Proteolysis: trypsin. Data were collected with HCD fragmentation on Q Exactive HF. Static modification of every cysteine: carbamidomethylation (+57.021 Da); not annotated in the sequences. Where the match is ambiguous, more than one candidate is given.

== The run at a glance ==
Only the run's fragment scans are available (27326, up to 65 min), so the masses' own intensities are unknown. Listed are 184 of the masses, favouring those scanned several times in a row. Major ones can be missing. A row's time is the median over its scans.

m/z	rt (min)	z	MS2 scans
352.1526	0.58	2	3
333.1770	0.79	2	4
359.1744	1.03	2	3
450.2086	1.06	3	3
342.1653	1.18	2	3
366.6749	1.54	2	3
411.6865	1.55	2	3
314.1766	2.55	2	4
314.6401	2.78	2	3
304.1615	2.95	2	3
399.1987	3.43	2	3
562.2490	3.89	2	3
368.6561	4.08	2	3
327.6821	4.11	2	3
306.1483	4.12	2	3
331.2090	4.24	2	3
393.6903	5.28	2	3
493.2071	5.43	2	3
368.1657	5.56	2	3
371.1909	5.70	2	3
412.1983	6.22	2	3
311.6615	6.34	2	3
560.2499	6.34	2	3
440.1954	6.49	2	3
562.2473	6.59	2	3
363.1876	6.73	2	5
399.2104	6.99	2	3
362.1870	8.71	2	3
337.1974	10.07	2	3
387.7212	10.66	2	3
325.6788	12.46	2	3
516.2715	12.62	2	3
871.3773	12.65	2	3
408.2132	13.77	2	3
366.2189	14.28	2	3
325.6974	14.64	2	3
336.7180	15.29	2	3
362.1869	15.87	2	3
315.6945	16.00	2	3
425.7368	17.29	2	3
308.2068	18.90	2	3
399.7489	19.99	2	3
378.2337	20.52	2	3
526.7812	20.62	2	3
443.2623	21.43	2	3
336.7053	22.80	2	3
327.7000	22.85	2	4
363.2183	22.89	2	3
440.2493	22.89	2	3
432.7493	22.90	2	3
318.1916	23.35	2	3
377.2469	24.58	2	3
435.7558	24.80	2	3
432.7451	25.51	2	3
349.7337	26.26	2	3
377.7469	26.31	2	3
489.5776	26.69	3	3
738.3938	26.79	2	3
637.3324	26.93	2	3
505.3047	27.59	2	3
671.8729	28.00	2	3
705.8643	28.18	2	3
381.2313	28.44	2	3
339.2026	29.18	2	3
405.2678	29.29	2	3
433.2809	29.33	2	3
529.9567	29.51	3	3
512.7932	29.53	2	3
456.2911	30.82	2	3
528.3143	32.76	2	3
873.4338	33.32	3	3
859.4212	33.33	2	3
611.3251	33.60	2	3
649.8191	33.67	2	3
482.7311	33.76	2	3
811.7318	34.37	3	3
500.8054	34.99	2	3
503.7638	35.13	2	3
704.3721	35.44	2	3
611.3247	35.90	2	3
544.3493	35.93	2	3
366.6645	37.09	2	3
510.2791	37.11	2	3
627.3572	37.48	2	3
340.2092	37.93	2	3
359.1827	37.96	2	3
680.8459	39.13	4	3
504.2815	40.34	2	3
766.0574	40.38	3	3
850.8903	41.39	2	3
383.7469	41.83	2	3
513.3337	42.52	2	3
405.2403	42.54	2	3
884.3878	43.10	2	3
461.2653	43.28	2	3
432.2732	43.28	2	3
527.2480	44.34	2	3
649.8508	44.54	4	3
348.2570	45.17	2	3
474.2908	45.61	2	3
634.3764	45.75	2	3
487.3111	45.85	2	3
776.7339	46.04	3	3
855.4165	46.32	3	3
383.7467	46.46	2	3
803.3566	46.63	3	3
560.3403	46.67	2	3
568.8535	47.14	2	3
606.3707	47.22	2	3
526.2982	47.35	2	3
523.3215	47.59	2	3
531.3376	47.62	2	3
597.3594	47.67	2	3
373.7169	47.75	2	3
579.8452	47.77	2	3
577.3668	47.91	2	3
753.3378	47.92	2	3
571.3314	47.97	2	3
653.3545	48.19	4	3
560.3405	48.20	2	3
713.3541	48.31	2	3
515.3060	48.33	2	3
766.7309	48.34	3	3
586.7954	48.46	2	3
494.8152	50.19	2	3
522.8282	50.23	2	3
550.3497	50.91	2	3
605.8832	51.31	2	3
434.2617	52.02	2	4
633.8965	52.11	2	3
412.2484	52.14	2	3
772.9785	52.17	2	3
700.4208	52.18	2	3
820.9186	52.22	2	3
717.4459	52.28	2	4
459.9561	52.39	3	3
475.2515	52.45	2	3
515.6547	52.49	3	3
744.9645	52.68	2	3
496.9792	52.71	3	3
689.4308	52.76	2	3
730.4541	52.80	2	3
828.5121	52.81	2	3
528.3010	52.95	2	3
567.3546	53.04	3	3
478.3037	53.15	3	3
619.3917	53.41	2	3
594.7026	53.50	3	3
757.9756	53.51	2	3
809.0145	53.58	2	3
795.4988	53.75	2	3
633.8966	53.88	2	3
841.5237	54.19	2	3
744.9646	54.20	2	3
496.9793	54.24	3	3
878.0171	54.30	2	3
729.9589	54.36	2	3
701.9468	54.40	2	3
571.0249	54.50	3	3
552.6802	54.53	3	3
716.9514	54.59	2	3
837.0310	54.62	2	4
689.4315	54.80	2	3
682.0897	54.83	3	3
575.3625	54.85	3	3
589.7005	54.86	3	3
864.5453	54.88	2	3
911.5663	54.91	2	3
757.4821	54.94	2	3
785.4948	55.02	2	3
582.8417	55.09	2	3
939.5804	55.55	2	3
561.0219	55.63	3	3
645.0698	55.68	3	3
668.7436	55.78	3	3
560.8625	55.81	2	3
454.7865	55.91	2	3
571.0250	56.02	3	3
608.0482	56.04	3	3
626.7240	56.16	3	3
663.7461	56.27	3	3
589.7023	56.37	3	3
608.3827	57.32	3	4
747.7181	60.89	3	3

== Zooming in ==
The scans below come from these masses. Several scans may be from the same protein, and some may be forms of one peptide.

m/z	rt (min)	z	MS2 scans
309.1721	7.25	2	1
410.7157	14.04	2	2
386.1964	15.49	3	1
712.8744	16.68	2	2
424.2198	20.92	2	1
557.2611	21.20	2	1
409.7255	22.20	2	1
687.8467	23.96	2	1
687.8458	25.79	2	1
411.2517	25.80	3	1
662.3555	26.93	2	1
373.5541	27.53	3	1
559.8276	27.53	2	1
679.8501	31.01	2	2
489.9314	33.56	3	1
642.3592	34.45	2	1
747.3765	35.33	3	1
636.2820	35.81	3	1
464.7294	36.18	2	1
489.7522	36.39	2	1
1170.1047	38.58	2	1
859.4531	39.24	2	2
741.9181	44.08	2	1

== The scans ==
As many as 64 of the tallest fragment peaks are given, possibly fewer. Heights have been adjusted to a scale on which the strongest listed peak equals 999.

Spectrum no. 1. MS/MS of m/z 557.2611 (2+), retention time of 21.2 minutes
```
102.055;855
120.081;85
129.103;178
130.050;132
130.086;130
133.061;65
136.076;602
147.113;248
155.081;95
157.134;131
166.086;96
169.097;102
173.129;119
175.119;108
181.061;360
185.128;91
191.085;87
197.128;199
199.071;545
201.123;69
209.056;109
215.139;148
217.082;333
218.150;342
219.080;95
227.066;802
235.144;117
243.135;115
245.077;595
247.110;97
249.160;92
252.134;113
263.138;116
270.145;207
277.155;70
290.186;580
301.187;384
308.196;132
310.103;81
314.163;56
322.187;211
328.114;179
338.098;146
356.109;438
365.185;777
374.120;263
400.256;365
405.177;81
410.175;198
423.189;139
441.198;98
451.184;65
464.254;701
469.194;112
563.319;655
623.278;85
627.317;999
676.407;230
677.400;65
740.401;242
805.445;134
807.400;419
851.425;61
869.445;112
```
Peak labels:
147.113 y1 +K
218.150 y2 +A
365.185 y3 +M(ox)
464.254 y4 +V
627.317 y5 +Y
314.163 y5²⁺
740.401 y6 +L
869.445 y7 +E
245.077 b2 +ED
374.120 b3 +E
129.103 y1-H2O
130.086 y1-NH3
201.123 y2-NH3
301.187 y3-CH4SO
400.256 y4-CH4SO
563.319 y5-CH4SO
676.407 y6-CH4SO
805.445 y7-CH4SO
227.066 b2-H2O
356.109 b3-H2O
469.194 b4-H2O
102.055 a1
217.082 a2
191.085 internal M(ox)A-CO
215.139 internal EL-CO
219.080 internal M(ox)A
235.144 internal YV-CO
243.135 internal EL
247.110 internal VM(ox)
249.160 internal LY-CO
263.138 internal YV
277.155 internal LY
410.175 internal YVM(ox)
136.076 Imm-Y
Best match: EDELYVM(ox)AK, 99%

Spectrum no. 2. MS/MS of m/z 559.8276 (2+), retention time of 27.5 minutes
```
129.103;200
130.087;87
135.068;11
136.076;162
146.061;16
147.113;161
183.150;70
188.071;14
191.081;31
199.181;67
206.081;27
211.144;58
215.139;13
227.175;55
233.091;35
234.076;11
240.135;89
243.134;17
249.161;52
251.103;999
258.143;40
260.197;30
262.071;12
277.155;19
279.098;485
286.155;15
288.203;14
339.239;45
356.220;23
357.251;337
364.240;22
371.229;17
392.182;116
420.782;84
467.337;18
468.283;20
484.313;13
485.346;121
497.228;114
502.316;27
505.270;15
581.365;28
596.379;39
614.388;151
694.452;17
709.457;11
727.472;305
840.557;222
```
Peak labels:
147.113 y1 +K
260.197 y2 +I
357.251 y3 +P
485.346 y4 +K
614.388 y5 +E
727.472 y6 +L
364.240 y6²⁺
840.557 y7 +L
420.782 y7²⁺
502.316 y8²⁺ +Y
279.098 b2 +DY
392.182 b3 +L
505.270 b4 +L
129.103 y1-H2O
130.087 y1-NH3
339.239 y3-H2O
467.337 y4-H2O
596.379 y5-H2O
709.457 y6-H2O
251.103 a2
183.150 internal PI-CO
199.181 internal LL-CO
211.144 internal PI
215.139 internal LE-CO
227.175 internal LL
240.135 internal EK-H2O
243.134 internal LE
249.161 internal YL-CO
258.143 internal EK
277.155 internal YL
356.220 internal LLE
371.229 internal LEK
468.283 internal LEKP
484.313 internal LLEK
136.076 Imm-Y
Best match: DYLLEKPIK, 99%

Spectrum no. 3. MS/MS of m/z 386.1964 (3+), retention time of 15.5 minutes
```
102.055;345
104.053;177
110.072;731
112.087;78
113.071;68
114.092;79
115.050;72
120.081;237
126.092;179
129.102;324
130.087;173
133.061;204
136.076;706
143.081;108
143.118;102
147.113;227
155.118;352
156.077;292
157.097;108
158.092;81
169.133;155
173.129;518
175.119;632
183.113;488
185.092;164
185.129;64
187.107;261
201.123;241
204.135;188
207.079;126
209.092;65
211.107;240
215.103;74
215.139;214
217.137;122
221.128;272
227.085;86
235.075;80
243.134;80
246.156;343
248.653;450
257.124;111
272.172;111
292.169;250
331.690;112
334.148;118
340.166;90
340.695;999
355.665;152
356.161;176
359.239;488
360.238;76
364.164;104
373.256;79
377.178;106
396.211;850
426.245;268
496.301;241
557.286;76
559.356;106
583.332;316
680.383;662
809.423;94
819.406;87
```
Peak labels:
175.119 y1 +R
246.156 y2 +A
359.239 y3 +L
496.301 y4 +H
248.653 y4²⁺
583.332 y5 +S
292.169 y5²⁺
680.383 y6 +P
340.695 y6²⁺
809.423 y7 +E
235.075 b2 +M(ox)S
158.092 y1-NH3
331.690 y6-H2O²⁺
396.211 y7-H2O²⁺
207.079 a2
157.097 internal PS-CO
173.129 internal SL-CO
183.113 internal SL-H2O
185.092 internal PS
185.129 internal LA
201.123 internal SL
215.139 internal LE-CO
243.134 internal LE
102.055 Imm-E
104.053 Imm-M
110.072 Imm-H
112.087 Imm-R-NH3
Best match: M(ox)SLEPSHLAR, 99%

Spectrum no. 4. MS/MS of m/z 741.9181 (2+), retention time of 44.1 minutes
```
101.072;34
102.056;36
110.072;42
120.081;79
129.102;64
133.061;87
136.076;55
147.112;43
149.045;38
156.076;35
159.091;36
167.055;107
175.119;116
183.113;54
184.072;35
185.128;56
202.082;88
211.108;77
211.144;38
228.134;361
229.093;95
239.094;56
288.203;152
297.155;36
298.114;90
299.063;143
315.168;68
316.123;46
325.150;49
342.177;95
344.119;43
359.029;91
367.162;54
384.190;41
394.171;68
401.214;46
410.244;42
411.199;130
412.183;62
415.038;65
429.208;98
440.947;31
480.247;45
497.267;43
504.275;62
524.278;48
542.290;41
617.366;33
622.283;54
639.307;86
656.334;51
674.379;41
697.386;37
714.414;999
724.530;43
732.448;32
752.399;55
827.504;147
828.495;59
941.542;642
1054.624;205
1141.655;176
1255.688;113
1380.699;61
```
Peak labels:
175.119 y1 +R
288.203 y2 +L
504.275 y4 +SE
617.366 y5 +L
714.414 y6 +P
827.504 y7 +I
941.542 y8 +N
1054.624 y9 +I
1141.655 y10 +S
1255.688 y11 +N
228.134 b2 +LN
342.177 b3 +N
429.208 b4 +S
542.290 b5 +I
656.334 b6 +N
697.386 y6-NH3
211.108 b2-NH3
325.150 b3-NH3
411.199 b4-H2O
412.183 b4-NH3
524.278 b5-H2O
639.307 b6-NH3
752.399 b7-NH3
401.214 a4
184.072 internal NS-H2O
202.082 internal NS
211.144 internal IP
229.093 internal NN
297.155 internal NSI-H2O
298.114 internal NNS-H2O
315.168 internal NSI
316.123 internal NNS
102.056 Imm-E
Best match: LNNSINIPLSELR, 99%

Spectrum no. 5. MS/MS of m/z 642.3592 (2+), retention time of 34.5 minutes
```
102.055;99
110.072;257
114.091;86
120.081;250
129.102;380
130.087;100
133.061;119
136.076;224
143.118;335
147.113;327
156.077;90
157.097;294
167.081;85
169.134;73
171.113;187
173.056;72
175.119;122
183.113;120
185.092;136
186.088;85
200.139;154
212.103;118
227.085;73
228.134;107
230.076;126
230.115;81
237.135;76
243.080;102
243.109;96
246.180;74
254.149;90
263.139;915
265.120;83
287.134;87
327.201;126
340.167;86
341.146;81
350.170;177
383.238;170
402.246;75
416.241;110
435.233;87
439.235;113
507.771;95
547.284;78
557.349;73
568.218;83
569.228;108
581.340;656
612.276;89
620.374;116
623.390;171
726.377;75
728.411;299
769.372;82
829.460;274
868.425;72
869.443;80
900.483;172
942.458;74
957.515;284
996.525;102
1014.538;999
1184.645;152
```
Peak labels:
147.113 y1 +K
246.180 y2 +V
383.238 y3 +H
581.340 y5 +PT
728.411 y6 +F
829.460 y7 +T
900.483 y8 +A
957.515 y9 +G
1014.538 y10 +G
507.771 y10²⁺
1184.645 y12 +GI
157.097 b2 +VG
327.201 b4 +IG
130.087 y1-NH3
996.525 y10-H2O
129.102 a2
143.118 internal GI-CO
171.113 internal GI
186.088 internal GGA
212.103 internal GAT-H2O
228.134 internal GIG
230.115 internal GAT
237.135 internal HV
287.134 internal GGAT
435.233 internal PTHV
110.072 Imm-H
120.081 Imm-F
Best match: VGIGGATFPTHVK, 99%

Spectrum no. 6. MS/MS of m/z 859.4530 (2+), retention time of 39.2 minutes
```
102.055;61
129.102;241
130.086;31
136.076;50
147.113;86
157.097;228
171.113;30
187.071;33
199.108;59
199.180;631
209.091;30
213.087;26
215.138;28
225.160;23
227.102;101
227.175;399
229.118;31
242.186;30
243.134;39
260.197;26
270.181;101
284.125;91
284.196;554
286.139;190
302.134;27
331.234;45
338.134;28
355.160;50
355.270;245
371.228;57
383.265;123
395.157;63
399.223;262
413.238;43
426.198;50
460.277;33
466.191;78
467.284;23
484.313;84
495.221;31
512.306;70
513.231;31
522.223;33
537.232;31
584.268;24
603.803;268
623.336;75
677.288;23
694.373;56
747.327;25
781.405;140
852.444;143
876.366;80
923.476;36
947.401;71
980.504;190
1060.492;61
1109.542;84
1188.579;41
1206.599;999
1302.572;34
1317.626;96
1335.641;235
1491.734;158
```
Peak labels:
147.113 y1 +K
260.197 y2 +I
331.234 y3 +A
460.277 y4 +E
623.336 y5 +Y
694.373 y6 +A
781.405 y7 +S
852.444 y8 +A
923.476 y9 +A
980.504 y10 +G
1109.542 y11 +E
1206.599 y12 +P
603.803 y12²⁺
1335.641 y13 +E
1491.734 y15 +GV
227.175 b2 +II
284.196 b3 +G
383.265 b4 +V
512.306 b5 +E
129.102 y1-H2O
130.086 y1-NH3
242.186 y2-H2O
1188.579 y12-H2O
1317.626 y13-H2O
199.180 a2
355.270 a4
484.313 a5
157.097 internal GV
171.113 internal IG
187.071 internal EG
199.108 internal EP-CO
209.091 internal EP-H2O
227.102 internal EP
229.118 internal VE
270.181 internal IGV
284.125 internal PEG
286.139 internal GVE
355.160 internal PEGA
399.223 internal IGVE
426.198 internal PEGAA
513.231 internal PEGAAS
102.055 Imm-E
136.076 Imm-Y
Best match: IIGVEPEGAASAYEAIK, 99%

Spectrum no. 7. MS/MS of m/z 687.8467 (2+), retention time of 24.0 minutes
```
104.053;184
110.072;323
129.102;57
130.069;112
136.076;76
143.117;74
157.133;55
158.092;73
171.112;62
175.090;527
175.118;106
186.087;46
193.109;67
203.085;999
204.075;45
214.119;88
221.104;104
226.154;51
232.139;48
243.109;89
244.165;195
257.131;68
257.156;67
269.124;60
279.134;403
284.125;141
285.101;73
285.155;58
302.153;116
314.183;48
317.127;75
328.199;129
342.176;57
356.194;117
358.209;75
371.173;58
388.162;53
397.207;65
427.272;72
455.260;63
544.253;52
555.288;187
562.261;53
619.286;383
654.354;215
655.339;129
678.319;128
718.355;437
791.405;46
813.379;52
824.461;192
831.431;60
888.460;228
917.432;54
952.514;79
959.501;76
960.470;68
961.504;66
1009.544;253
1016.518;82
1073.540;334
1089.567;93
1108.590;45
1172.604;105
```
Peak labels:
244.165 y2 +PK
358.209 y3 +N
562.261 y5 +GM(ox)
619.286 y6 +G
718.355 y7 +V
831.431 y8 +I
888.460 y9 +G
959.501 y10 +A
1016.518 y11 +G
1073.540 y12 +G
1172.604 y13 +V
203.085 b2 +MA
302.153 b3 +V
544.253 b7
129.102 y1-H2O
226.154 y2-H2O
555.288 y6-CH4SO
654.354 y7-CH4SO
824.461 y9-CH4SO
952.514 y11-CH4SO
1009.544 y12-CH4SO
175.090 a2
143.117 internal AV-CO
171.112 internal AV
186.087 internal GGA
214.119 internal VGG
243.109 internal GGAG
285.155 internal AVGG
104.053 Imm-M
Best match: MAVGGAGIVGGM(ox)NPK, 99%

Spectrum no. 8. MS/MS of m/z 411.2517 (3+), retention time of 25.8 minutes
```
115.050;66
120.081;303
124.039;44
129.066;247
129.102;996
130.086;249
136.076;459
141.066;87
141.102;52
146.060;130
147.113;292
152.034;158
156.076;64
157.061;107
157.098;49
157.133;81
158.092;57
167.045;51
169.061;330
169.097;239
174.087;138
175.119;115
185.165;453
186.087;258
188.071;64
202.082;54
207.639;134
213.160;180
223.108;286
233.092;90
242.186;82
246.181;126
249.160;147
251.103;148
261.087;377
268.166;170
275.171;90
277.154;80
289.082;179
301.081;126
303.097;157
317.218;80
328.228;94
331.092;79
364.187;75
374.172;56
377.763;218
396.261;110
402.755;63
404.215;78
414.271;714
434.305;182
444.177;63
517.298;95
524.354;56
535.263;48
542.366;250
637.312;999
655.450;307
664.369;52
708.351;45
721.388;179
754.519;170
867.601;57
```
Peak labels:
147.113 y1 +K
246.181 y2 +V
317.218 y3 +A
414.271 y4 +P
207.639 y4²⁺
542.366 y5 +K
655.450 y6 +I
328.228 y6²⁺
754.519 y7 +V
377.763 y7²⁺
867.601 y8 +L
434.305 y8²⁺
202.082 b2 +NS
129.102 y1-H2O
130.086 y1-NH3
396.261 y4-H2O
174.087 a2
268.166 internal PAV
364.187 internal SYL
136.076 Imm-Y
Best match: NSYLVIKPAVK, 99%

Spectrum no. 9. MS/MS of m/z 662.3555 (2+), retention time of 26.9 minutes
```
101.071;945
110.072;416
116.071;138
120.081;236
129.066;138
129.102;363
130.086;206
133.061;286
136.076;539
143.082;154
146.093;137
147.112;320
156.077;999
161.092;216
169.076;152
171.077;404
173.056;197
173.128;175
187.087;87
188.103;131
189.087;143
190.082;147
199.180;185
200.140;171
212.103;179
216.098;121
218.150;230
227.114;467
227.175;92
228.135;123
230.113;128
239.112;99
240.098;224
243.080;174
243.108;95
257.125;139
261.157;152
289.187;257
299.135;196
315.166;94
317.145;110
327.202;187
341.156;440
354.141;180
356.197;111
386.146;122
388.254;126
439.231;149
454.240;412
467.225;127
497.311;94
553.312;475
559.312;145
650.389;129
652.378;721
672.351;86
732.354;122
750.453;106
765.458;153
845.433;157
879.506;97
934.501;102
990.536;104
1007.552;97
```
Peak labels:
156.077 y1 +H
227.114 y2 +A
341.156 y3 +N
454.240 y4 +L
553.312 y5 +V
652.378 y6 +V
765.458 y7 +I
879.506 y8 +N
189.087 b2 +ST
317.145 b3 +Q
990.536 y9-NH3
171.077 b2-H2O
299.135 b3-H2O
161.092 a2
327.202 internal NIV
101.071 Imm-Q
110.072 Imm-H
Best match: STQQNIVVLNAH, 99%

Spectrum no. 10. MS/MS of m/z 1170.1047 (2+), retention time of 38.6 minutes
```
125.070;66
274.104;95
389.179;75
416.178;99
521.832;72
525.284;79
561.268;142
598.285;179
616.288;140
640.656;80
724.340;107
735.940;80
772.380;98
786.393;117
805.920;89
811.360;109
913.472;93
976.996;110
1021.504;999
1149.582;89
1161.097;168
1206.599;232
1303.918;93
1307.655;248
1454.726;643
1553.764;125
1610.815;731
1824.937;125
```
Peak labels:
561.268 y6
724.340 y7 +Y
811.360 y8 +S
1021.504 y10 +PL
1149.582 y11 +K
1206.599 y12 +G
1307.655 y13 +T
1454.726 y14 +F
1610.815 y16 +GV
805.920 y16²⁺
1824.937 y18 +TI
976.996 y19²⁺ +Q
616.288 b6
786.393 b8 +IG
598.285 b6-H2O
1161.097 prec-H2O²⁺
Best match: LSGEQTIGVFTGKPLSYGGSQGR, 99%

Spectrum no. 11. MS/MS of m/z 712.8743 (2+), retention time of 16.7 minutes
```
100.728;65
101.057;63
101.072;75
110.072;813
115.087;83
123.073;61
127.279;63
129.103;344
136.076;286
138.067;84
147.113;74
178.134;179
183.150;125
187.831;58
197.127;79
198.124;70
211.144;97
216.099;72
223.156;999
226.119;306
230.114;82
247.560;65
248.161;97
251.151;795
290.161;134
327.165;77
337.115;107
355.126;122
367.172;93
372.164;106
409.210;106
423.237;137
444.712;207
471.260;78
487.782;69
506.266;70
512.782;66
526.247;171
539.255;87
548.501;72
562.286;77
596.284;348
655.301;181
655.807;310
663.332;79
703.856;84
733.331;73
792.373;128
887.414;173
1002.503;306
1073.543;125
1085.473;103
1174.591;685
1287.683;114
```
Peak labels:
147.113 y1 +K
248.161 y2 +T
562.286 y6
663.332 y7 +T
792.373 y8 +E
1002.503 y10 +PI
1073.543 y11 +A
1174.591 y12 +T
1287.683 y13 +I
251.151 b2 +HI
423.237 b4 +TA
129.103 y1-H2O
223.156 a2
183.150 internal PI-CO
211.144 internal PI
230.114 internal GAT
110.072 Imm-H
Best match: HITAPIETGEGATK, 99%

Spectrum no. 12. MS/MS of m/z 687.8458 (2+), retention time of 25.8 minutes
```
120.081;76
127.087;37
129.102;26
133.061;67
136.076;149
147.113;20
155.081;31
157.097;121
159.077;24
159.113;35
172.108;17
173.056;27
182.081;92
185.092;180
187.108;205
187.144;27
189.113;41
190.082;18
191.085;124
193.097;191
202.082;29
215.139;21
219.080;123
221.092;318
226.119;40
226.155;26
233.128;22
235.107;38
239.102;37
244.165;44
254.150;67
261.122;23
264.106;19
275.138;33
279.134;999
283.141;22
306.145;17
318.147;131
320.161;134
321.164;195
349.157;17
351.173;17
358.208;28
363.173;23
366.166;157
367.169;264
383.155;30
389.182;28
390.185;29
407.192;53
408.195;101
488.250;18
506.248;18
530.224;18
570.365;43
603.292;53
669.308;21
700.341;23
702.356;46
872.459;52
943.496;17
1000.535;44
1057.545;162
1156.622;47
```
Peak labels:
147.113 y1 +K
244.165 y2 +P
358.208 y3 +N
603.292 y6 +GGM
702.356 y7 +V
872.459 y9 +GI
943.496 y10 +A
1000.535 y11 +G
1057.545 y12 +G
1156.622 y13 +V
219.080 b2 +M(ox)A
318.147 b3 +V
129.102 y1-H2O
226.155 y2-H2O
155.081 b2-CH4SO
254.150 b3-CH4SO
191.085 a2
Best match: M(ox)AVGGAGIVGGMNPK, 99%

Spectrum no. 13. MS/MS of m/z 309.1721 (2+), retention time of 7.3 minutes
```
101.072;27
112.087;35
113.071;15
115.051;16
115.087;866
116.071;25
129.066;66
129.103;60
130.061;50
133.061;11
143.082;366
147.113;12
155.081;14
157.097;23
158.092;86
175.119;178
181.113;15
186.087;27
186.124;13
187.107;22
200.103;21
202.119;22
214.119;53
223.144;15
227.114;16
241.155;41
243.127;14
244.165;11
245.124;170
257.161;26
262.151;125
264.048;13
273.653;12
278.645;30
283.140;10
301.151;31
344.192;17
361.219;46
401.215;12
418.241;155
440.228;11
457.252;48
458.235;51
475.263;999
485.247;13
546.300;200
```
Peak labels:
175.119 y1 +R
262.151 y2 +S
361.219 y3 +V
418.241 y4 +G
475.263 y5 +G
546.300 y6 +A
273.653 y6²⁺
143.082 b2 +AA
200.103 b3 +G
158.092 y1-NH3
245.124 y2-NH3
344.192 y3-NH3
401.215 y4-NH3
457.252 y5-H2O
458.235 y5-NH3
115.087 a2
101.072 internal AG-CO
115.051 internal GG
129.066 internal AG
129.103 internal GV-CO
157.097 internal GV
186.087 internal AGG
187.107 internal VS
214.119 internal GGV
301.151 internal GGVS
112.087 Imm-R-NH3
Best match: AAGGVSR, 99%

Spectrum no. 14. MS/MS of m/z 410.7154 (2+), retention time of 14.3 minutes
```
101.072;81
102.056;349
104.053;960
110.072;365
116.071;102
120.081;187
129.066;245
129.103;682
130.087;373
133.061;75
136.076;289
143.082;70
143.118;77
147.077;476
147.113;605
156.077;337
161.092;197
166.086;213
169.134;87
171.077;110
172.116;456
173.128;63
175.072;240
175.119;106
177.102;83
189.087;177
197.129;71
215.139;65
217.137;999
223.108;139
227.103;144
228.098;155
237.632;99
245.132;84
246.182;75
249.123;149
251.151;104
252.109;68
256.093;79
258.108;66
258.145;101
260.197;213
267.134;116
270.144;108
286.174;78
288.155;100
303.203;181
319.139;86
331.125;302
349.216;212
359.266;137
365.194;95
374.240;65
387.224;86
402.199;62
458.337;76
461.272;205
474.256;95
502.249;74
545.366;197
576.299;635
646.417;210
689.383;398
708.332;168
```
Peak labels:
147.113 y1 +K
246.182 y2 +V
303.203 y3 +G
374.240 y4 +A
461.272 y5 +S
576.299 y6 +D
689.383 y7 +L
245.132 b2 +ML
129.103 y1-H2O
130.087 y1-NH3
286.174 y3-NH3
217.137 a2
402.199 prec-NH3²⁺
331.125 internal DSAG
104.053 Imm-M
Best match: MLDSAGVK, 99%

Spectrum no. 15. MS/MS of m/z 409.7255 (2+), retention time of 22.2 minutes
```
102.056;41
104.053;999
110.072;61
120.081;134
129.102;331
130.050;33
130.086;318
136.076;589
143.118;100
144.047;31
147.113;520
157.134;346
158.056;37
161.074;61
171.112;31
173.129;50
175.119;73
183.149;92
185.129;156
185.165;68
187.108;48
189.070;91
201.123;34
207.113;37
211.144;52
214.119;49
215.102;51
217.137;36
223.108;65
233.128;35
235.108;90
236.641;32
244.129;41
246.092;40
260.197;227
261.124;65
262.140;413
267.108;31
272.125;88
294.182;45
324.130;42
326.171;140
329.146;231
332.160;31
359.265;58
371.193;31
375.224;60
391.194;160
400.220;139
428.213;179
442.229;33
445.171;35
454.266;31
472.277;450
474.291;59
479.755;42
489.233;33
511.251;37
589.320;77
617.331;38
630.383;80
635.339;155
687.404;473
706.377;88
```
Peak labels:
147.113 y1 +K
260.197 y2 +I
359.265 y3 +V
474.291 y4 +D
630.383 y6 +GV
687.404 y7 +G
189.070 b2 +MG
246.092 b3 +G
129.102 y1-H2O
130.086 y1-NH3
161.074 a2
214.119 internal GGV
272.125 internal GVD
329.146 internal GGVD
371.193 internal GVDV
104.053 Imm-M
Best match: MGGVDVIK, 99%

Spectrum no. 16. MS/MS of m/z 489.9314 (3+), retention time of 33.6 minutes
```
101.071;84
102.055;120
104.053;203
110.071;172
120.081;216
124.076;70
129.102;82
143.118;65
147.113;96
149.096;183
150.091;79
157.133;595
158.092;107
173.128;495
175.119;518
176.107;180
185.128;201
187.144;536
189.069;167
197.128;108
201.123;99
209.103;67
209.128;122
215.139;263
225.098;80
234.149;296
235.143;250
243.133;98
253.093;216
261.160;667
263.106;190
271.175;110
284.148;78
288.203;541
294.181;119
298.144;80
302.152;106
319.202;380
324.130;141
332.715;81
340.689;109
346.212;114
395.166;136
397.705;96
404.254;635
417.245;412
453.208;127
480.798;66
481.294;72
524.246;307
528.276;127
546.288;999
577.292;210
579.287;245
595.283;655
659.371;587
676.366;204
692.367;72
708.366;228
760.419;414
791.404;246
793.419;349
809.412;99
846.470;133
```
Peak labels:
175.119 y1 +R
288.203 y2 +L
417.245 y3 +E
209.128 y3²⁺
546.288 y4 +E
659.371 y5 +L
760.419 y6 +T
201.123 b2 +TV
453.208 b4 +DH
524.246 b5 +A
595.283 b6 +A
298.144 b6²⁺
708.366 b7 +I
809.412 b8 +T
158.092 y1-NH3
271.175 y2-NH3
528.276 y4-H2O
791.404 b8-H2O
173.128 a2
157.133 internal AI-CO
185.128 internal AI
187.144 internal IT-CO
197.128 internal IT-H2O
209.103 internal HA
215.139 internal IT
225.098 internal DH-CO
243.133 internal LE
253.093 internal DH
324.130 internal DHA
395.166 internal DHAA
102.055 Imm-E
110.071 Imm-H
Best match: TVDHAAITLEELR, 99%

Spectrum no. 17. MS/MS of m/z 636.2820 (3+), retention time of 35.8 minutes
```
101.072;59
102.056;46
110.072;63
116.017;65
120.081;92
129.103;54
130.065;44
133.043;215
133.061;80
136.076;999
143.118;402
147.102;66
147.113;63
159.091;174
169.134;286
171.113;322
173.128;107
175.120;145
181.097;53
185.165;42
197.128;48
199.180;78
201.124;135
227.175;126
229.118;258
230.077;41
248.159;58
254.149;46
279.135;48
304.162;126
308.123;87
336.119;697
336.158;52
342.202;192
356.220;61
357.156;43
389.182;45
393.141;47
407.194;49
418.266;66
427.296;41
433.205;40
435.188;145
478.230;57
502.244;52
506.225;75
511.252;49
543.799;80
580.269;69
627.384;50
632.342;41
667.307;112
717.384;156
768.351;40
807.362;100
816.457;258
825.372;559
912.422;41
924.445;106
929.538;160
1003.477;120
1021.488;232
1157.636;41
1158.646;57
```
Peak labels:
175.120 y1 +R
304.162 y2 +E
433.205 y3 +E
580.269 y4 +F
667.307 y5 +S
768.351 y6 +T
825.372 y7 +G
924.445 y8 +V
1021.488 y9 +P
511.252 y9²⁺
171.113 b2 +AV
506.225 b5 +YDG
807.362 y7-H2O
1003.477 y9-H2O
502.244 y9-H2O²⁺
143.118 a2
478.230 a5
169.134 internal PV-CO
197.128 internal PV
230.077 internal DGG
254.149 internal PVG
336.119 internal YDG
336.158 internal TSF
357.156 internal CPV
393.141 internal YDGG
435.188 internal VYDG
102.056 Imm-E
120.081 Imm-F
133.043 Imm-C(cam)
136.076 Imm-Y
Best match: AVYDGGYCPVGTSFEER, 99%

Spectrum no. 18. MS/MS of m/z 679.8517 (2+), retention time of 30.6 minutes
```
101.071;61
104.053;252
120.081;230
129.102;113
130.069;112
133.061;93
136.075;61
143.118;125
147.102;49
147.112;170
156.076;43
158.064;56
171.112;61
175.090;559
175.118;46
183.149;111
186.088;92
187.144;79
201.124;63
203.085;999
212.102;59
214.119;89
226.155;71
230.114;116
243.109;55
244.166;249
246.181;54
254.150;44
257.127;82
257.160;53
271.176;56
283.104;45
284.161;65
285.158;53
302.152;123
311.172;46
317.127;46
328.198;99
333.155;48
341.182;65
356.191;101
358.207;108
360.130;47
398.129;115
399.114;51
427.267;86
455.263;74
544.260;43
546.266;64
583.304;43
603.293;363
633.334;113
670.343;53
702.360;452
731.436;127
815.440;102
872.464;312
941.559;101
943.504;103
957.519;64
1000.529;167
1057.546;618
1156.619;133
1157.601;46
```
Against scan 12, the neutral mass is about 15.99 Da lighter. The peaks in common include that scan's y3, y6, y7, y9, y10, y11, y12 and y13. Shifted by that mass: that scan's b2 to 203.085, b3 to 302.152.
Peak labels:
147.112 y1 +K
244.166 y2 +P
358.207 y3 +N
546.266 y5 +GM
603.293 y6 +G
702.360 y7 +V
815.440 y8 +I
872.464 y9 +G
943.504 y10 +A
1000.529 y11 +G
1057.546 y12 +G
1156.619 y13 +V
203.085 b2 +MA
302.152 b3 +V
544.260 b7
129.102 y1-H2O
226.155 y2-H2O
341.182 y3-NH3
175.090 a2
143.118 internal AV-CO
171.112 internal AV
186.088 internal GGA
212.102 internal NP
214.119 internal VGG
243.109 internal GGAG
285.158 internal AVGG
104.053 Imm-M
Best match: MAVGGAGIVGGMNPK, 99%

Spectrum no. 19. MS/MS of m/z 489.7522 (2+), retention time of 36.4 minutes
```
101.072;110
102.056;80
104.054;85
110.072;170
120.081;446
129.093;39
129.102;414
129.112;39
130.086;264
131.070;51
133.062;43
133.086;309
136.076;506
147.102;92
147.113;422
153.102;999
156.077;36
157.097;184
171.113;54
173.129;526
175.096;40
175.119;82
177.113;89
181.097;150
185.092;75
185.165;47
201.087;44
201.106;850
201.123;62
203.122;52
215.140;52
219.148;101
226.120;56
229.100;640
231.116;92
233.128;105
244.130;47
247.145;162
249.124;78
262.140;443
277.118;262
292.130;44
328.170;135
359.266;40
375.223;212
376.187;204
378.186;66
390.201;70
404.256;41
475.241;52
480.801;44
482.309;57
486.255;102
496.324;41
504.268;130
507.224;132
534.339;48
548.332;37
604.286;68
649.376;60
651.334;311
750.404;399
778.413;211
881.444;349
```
Peak labels:
147.113 y1 +K
262.140 y2 +D
375.223 y3 +I
504.268 y4 +E
651.334 y5 +F
750.404 y6 +V
881.444 y7 +M
229.100 b2 +PM
328.170 b3 +V
475.241 b4 +F
604.286 b5 +E
129.102 y1-H2O
130.086 y1-NH3
244.130 y2-H2O
486.255 y4-H2O
201.106 a2
203.122 internal MV-CO
219.148 internal VF-CO
231.116 internal MV
247.145 internal VF
249.124 internal FE-CO
277.118 internal FE
376.187 internal VFE
378.186 internal MVF
390.201 internal FEI
507.224 internal MVFE
102.056 Imm-E
104.054 Imm-M
120.081 Imm-F
Best match: PMVFEIDK, 99%

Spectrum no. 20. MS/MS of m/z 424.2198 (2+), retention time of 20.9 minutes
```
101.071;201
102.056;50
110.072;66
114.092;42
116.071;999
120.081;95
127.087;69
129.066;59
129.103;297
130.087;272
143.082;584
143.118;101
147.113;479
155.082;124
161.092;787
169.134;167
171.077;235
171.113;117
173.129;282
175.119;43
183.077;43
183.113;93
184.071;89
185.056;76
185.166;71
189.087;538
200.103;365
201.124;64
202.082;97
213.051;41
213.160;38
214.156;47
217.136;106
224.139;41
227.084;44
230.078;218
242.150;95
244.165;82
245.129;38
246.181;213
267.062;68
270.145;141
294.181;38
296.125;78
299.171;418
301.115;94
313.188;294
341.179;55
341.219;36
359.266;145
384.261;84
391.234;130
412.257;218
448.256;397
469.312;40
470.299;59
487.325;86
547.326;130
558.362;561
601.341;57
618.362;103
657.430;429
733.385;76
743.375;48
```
Peak labels:
147.113 y1 +K
294.181 y2 +F
391.234 y3 +P
448.256 y4 +G
547.326 y5 +V
618.362 y6 +A
733.385 y7 +D
230.078 b2 +ND
301.115 b3 +A
129.103 y1-H2O
130.087 y1-NH3
601.341 y6-NH3
213.051 b2-NH3
202.082 a2
120.081 Imm-F
Best match: NDAVGPFK, 99%

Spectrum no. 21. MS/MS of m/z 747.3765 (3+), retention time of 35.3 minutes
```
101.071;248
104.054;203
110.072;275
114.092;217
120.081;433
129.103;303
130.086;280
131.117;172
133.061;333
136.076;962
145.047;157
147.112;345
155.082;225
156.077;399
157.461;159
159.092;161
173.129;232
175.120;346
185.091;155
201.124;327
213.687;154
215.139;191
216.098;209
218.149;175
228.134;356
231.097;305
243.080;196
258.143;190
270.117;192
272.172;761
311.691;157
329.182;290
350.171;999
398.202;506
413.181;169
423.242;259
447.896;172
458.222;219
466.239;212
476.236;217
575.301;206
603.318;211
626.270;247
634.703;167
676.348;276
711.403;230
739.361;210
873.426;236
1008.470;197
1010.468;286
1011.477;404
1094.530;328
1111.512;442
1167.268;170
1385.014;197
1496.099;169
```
Peak labels:
147.112 y1 +K
218.149 y2 +A
476.236 y4 +EE
575.301 y5 +V
676.348 y6 +T
1010.468 y9 +GNY
1111.512 y10 +T
228.134 b2 +IN
329.182 b3 +T
458.222 b4 +E
129.103 y1-H2O
130.086 y1-NH3
201.124 y2-NH3
258.143 internal ISG
136.076 Imm-Y
1011.477 y9 M+1
Best match: INTEISGGSGVITGNYTVEEAK with an M+1 precursor, 90%

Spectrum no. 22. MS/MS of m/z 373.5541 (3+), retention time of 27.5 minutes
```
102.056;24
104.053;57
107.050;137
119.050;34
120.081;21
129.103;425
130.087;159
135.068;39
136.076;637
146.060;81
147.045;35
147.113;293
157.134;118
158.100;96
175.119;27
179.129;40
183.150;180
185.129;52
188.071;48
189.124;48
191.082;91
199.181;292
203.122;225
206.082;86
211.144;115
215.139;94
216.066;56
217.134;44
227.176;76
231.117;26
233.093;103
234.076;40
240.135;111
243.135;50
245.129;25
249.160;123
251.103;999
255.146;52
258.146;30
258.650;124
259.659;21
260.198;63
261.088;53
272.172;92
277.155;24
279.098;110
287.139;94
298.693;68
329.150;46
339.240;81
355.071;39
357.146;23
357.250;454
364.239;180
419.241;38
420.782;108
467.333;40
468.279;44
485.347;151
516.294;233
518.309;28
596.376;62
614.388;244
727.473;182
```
Same neutral mass as scan 2, at another charge and at about the same time. Recurring here: that scan's y1, y2, y3, y4, y5, y6, y6²⁺ and y7²⁺.
Peak labels:
147.113 y1 +K
260.198 y2 +I
357.250 y3 +P
179.129 y3²⁺
485.347 y4 +K
614.388 y5 +E
727.473 y6 +L
364.239 y6²⁺
420.782 y7²⁺ +L
279.098 b2 +DY
129.103 y1-H2O
130.087 y1-NH3
339.240 y3-H2O
467.333 y4-H2O
596.376 y5-H2O
298.693 y5-H2O²⁺
261.088 b2-H2O
251.103 a2
183.150 internal PI-CO
199.181 internal LL-CO
211.144 internal PI
215.139 internal LE-CO
227.176 internal LL
240.135 internal EK-H2O
243.135 internal LE
249.160 internal YL-CO
258.146 internal EK
277.155 internal YL
468.279 internal LEKP
102.056 Imm-E
136.076 Imm-Y
Best match: DYLLEKPIK, 99%

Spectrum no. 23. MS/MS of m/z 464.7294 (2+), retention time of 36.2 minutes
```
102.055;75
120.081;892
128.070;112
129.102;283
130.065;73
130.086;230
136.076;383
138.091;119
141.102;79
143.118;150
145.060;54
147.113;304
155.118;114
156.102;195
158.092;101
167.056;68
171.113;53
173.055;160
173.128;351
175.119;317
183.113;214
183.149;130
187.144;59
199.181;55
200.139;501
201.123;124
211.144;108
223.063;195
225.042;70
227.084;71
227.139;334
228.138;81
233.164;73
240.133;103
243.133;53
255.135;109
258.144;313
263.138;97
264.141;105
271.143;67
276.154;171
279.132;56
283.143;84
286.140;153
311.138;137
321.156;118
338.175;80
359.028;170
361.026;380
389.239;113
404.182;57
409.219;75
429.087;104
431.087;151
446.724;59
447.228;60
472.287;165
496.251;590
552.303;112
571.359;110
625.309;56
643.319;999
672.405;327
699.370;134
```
Peak labels:
175.119 y1 +R
409.219 y3 +AY
496.251 y4 +S
643.319 y5 +F
173.055 b2 +DG
286.140 b3 +L
158.092 y1-NH3
321.156 y2-NH3
625.309 y5-H2O
145.060 a2
258.144 a3
120.081 Imm-F
136.076 Imm-Y
Best match: DGLFSAYR, 80%

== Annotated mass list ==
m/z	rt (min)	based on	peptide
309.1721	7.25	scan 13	AAGGVSR
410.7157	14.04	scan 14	MLDSAGVK
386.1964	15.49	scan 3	M(ox)SLEPSHLAR
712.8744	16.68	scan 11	HITAPIETGEGATK
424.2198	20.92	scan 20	NDAVGPFK
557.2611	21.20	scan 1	EDELYVM(ox)AK
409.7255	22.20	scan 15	MGGVDVIK
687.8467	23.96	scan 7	MAVGGAGIVGGM(ox)NPK
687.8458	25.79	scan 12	M(ox)AVGGAGIVGGMNPK
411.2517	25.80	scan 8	NSYLVIKPAVK
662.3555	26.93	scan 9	STQQNIVVLNAH
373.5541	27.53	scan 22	DYLLEKPIK
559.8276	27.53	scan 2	DYLLEKPIK
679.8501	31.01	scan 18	MAVGGAGIVGGMNPK
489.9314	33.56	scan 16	TVDHAAITLEELR
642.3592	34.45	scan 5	VGIGGATFPTHVK
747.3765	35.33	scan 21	INTEISGGSGVITGNYTVEEAK with an M+1 precursor
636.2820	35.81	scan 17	AVYDGGYCPVGTSFEER
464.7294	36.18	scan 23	DGLFSAYR (uncertain)
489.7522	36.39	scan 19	PMVFEIDK
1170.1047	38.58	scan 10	LSGEQTIGVFTGKPLSYGGSQGR
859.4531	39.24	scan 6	IIGVEPEGAASAYEAIK
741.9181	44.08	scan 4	LNNSINIPLSELR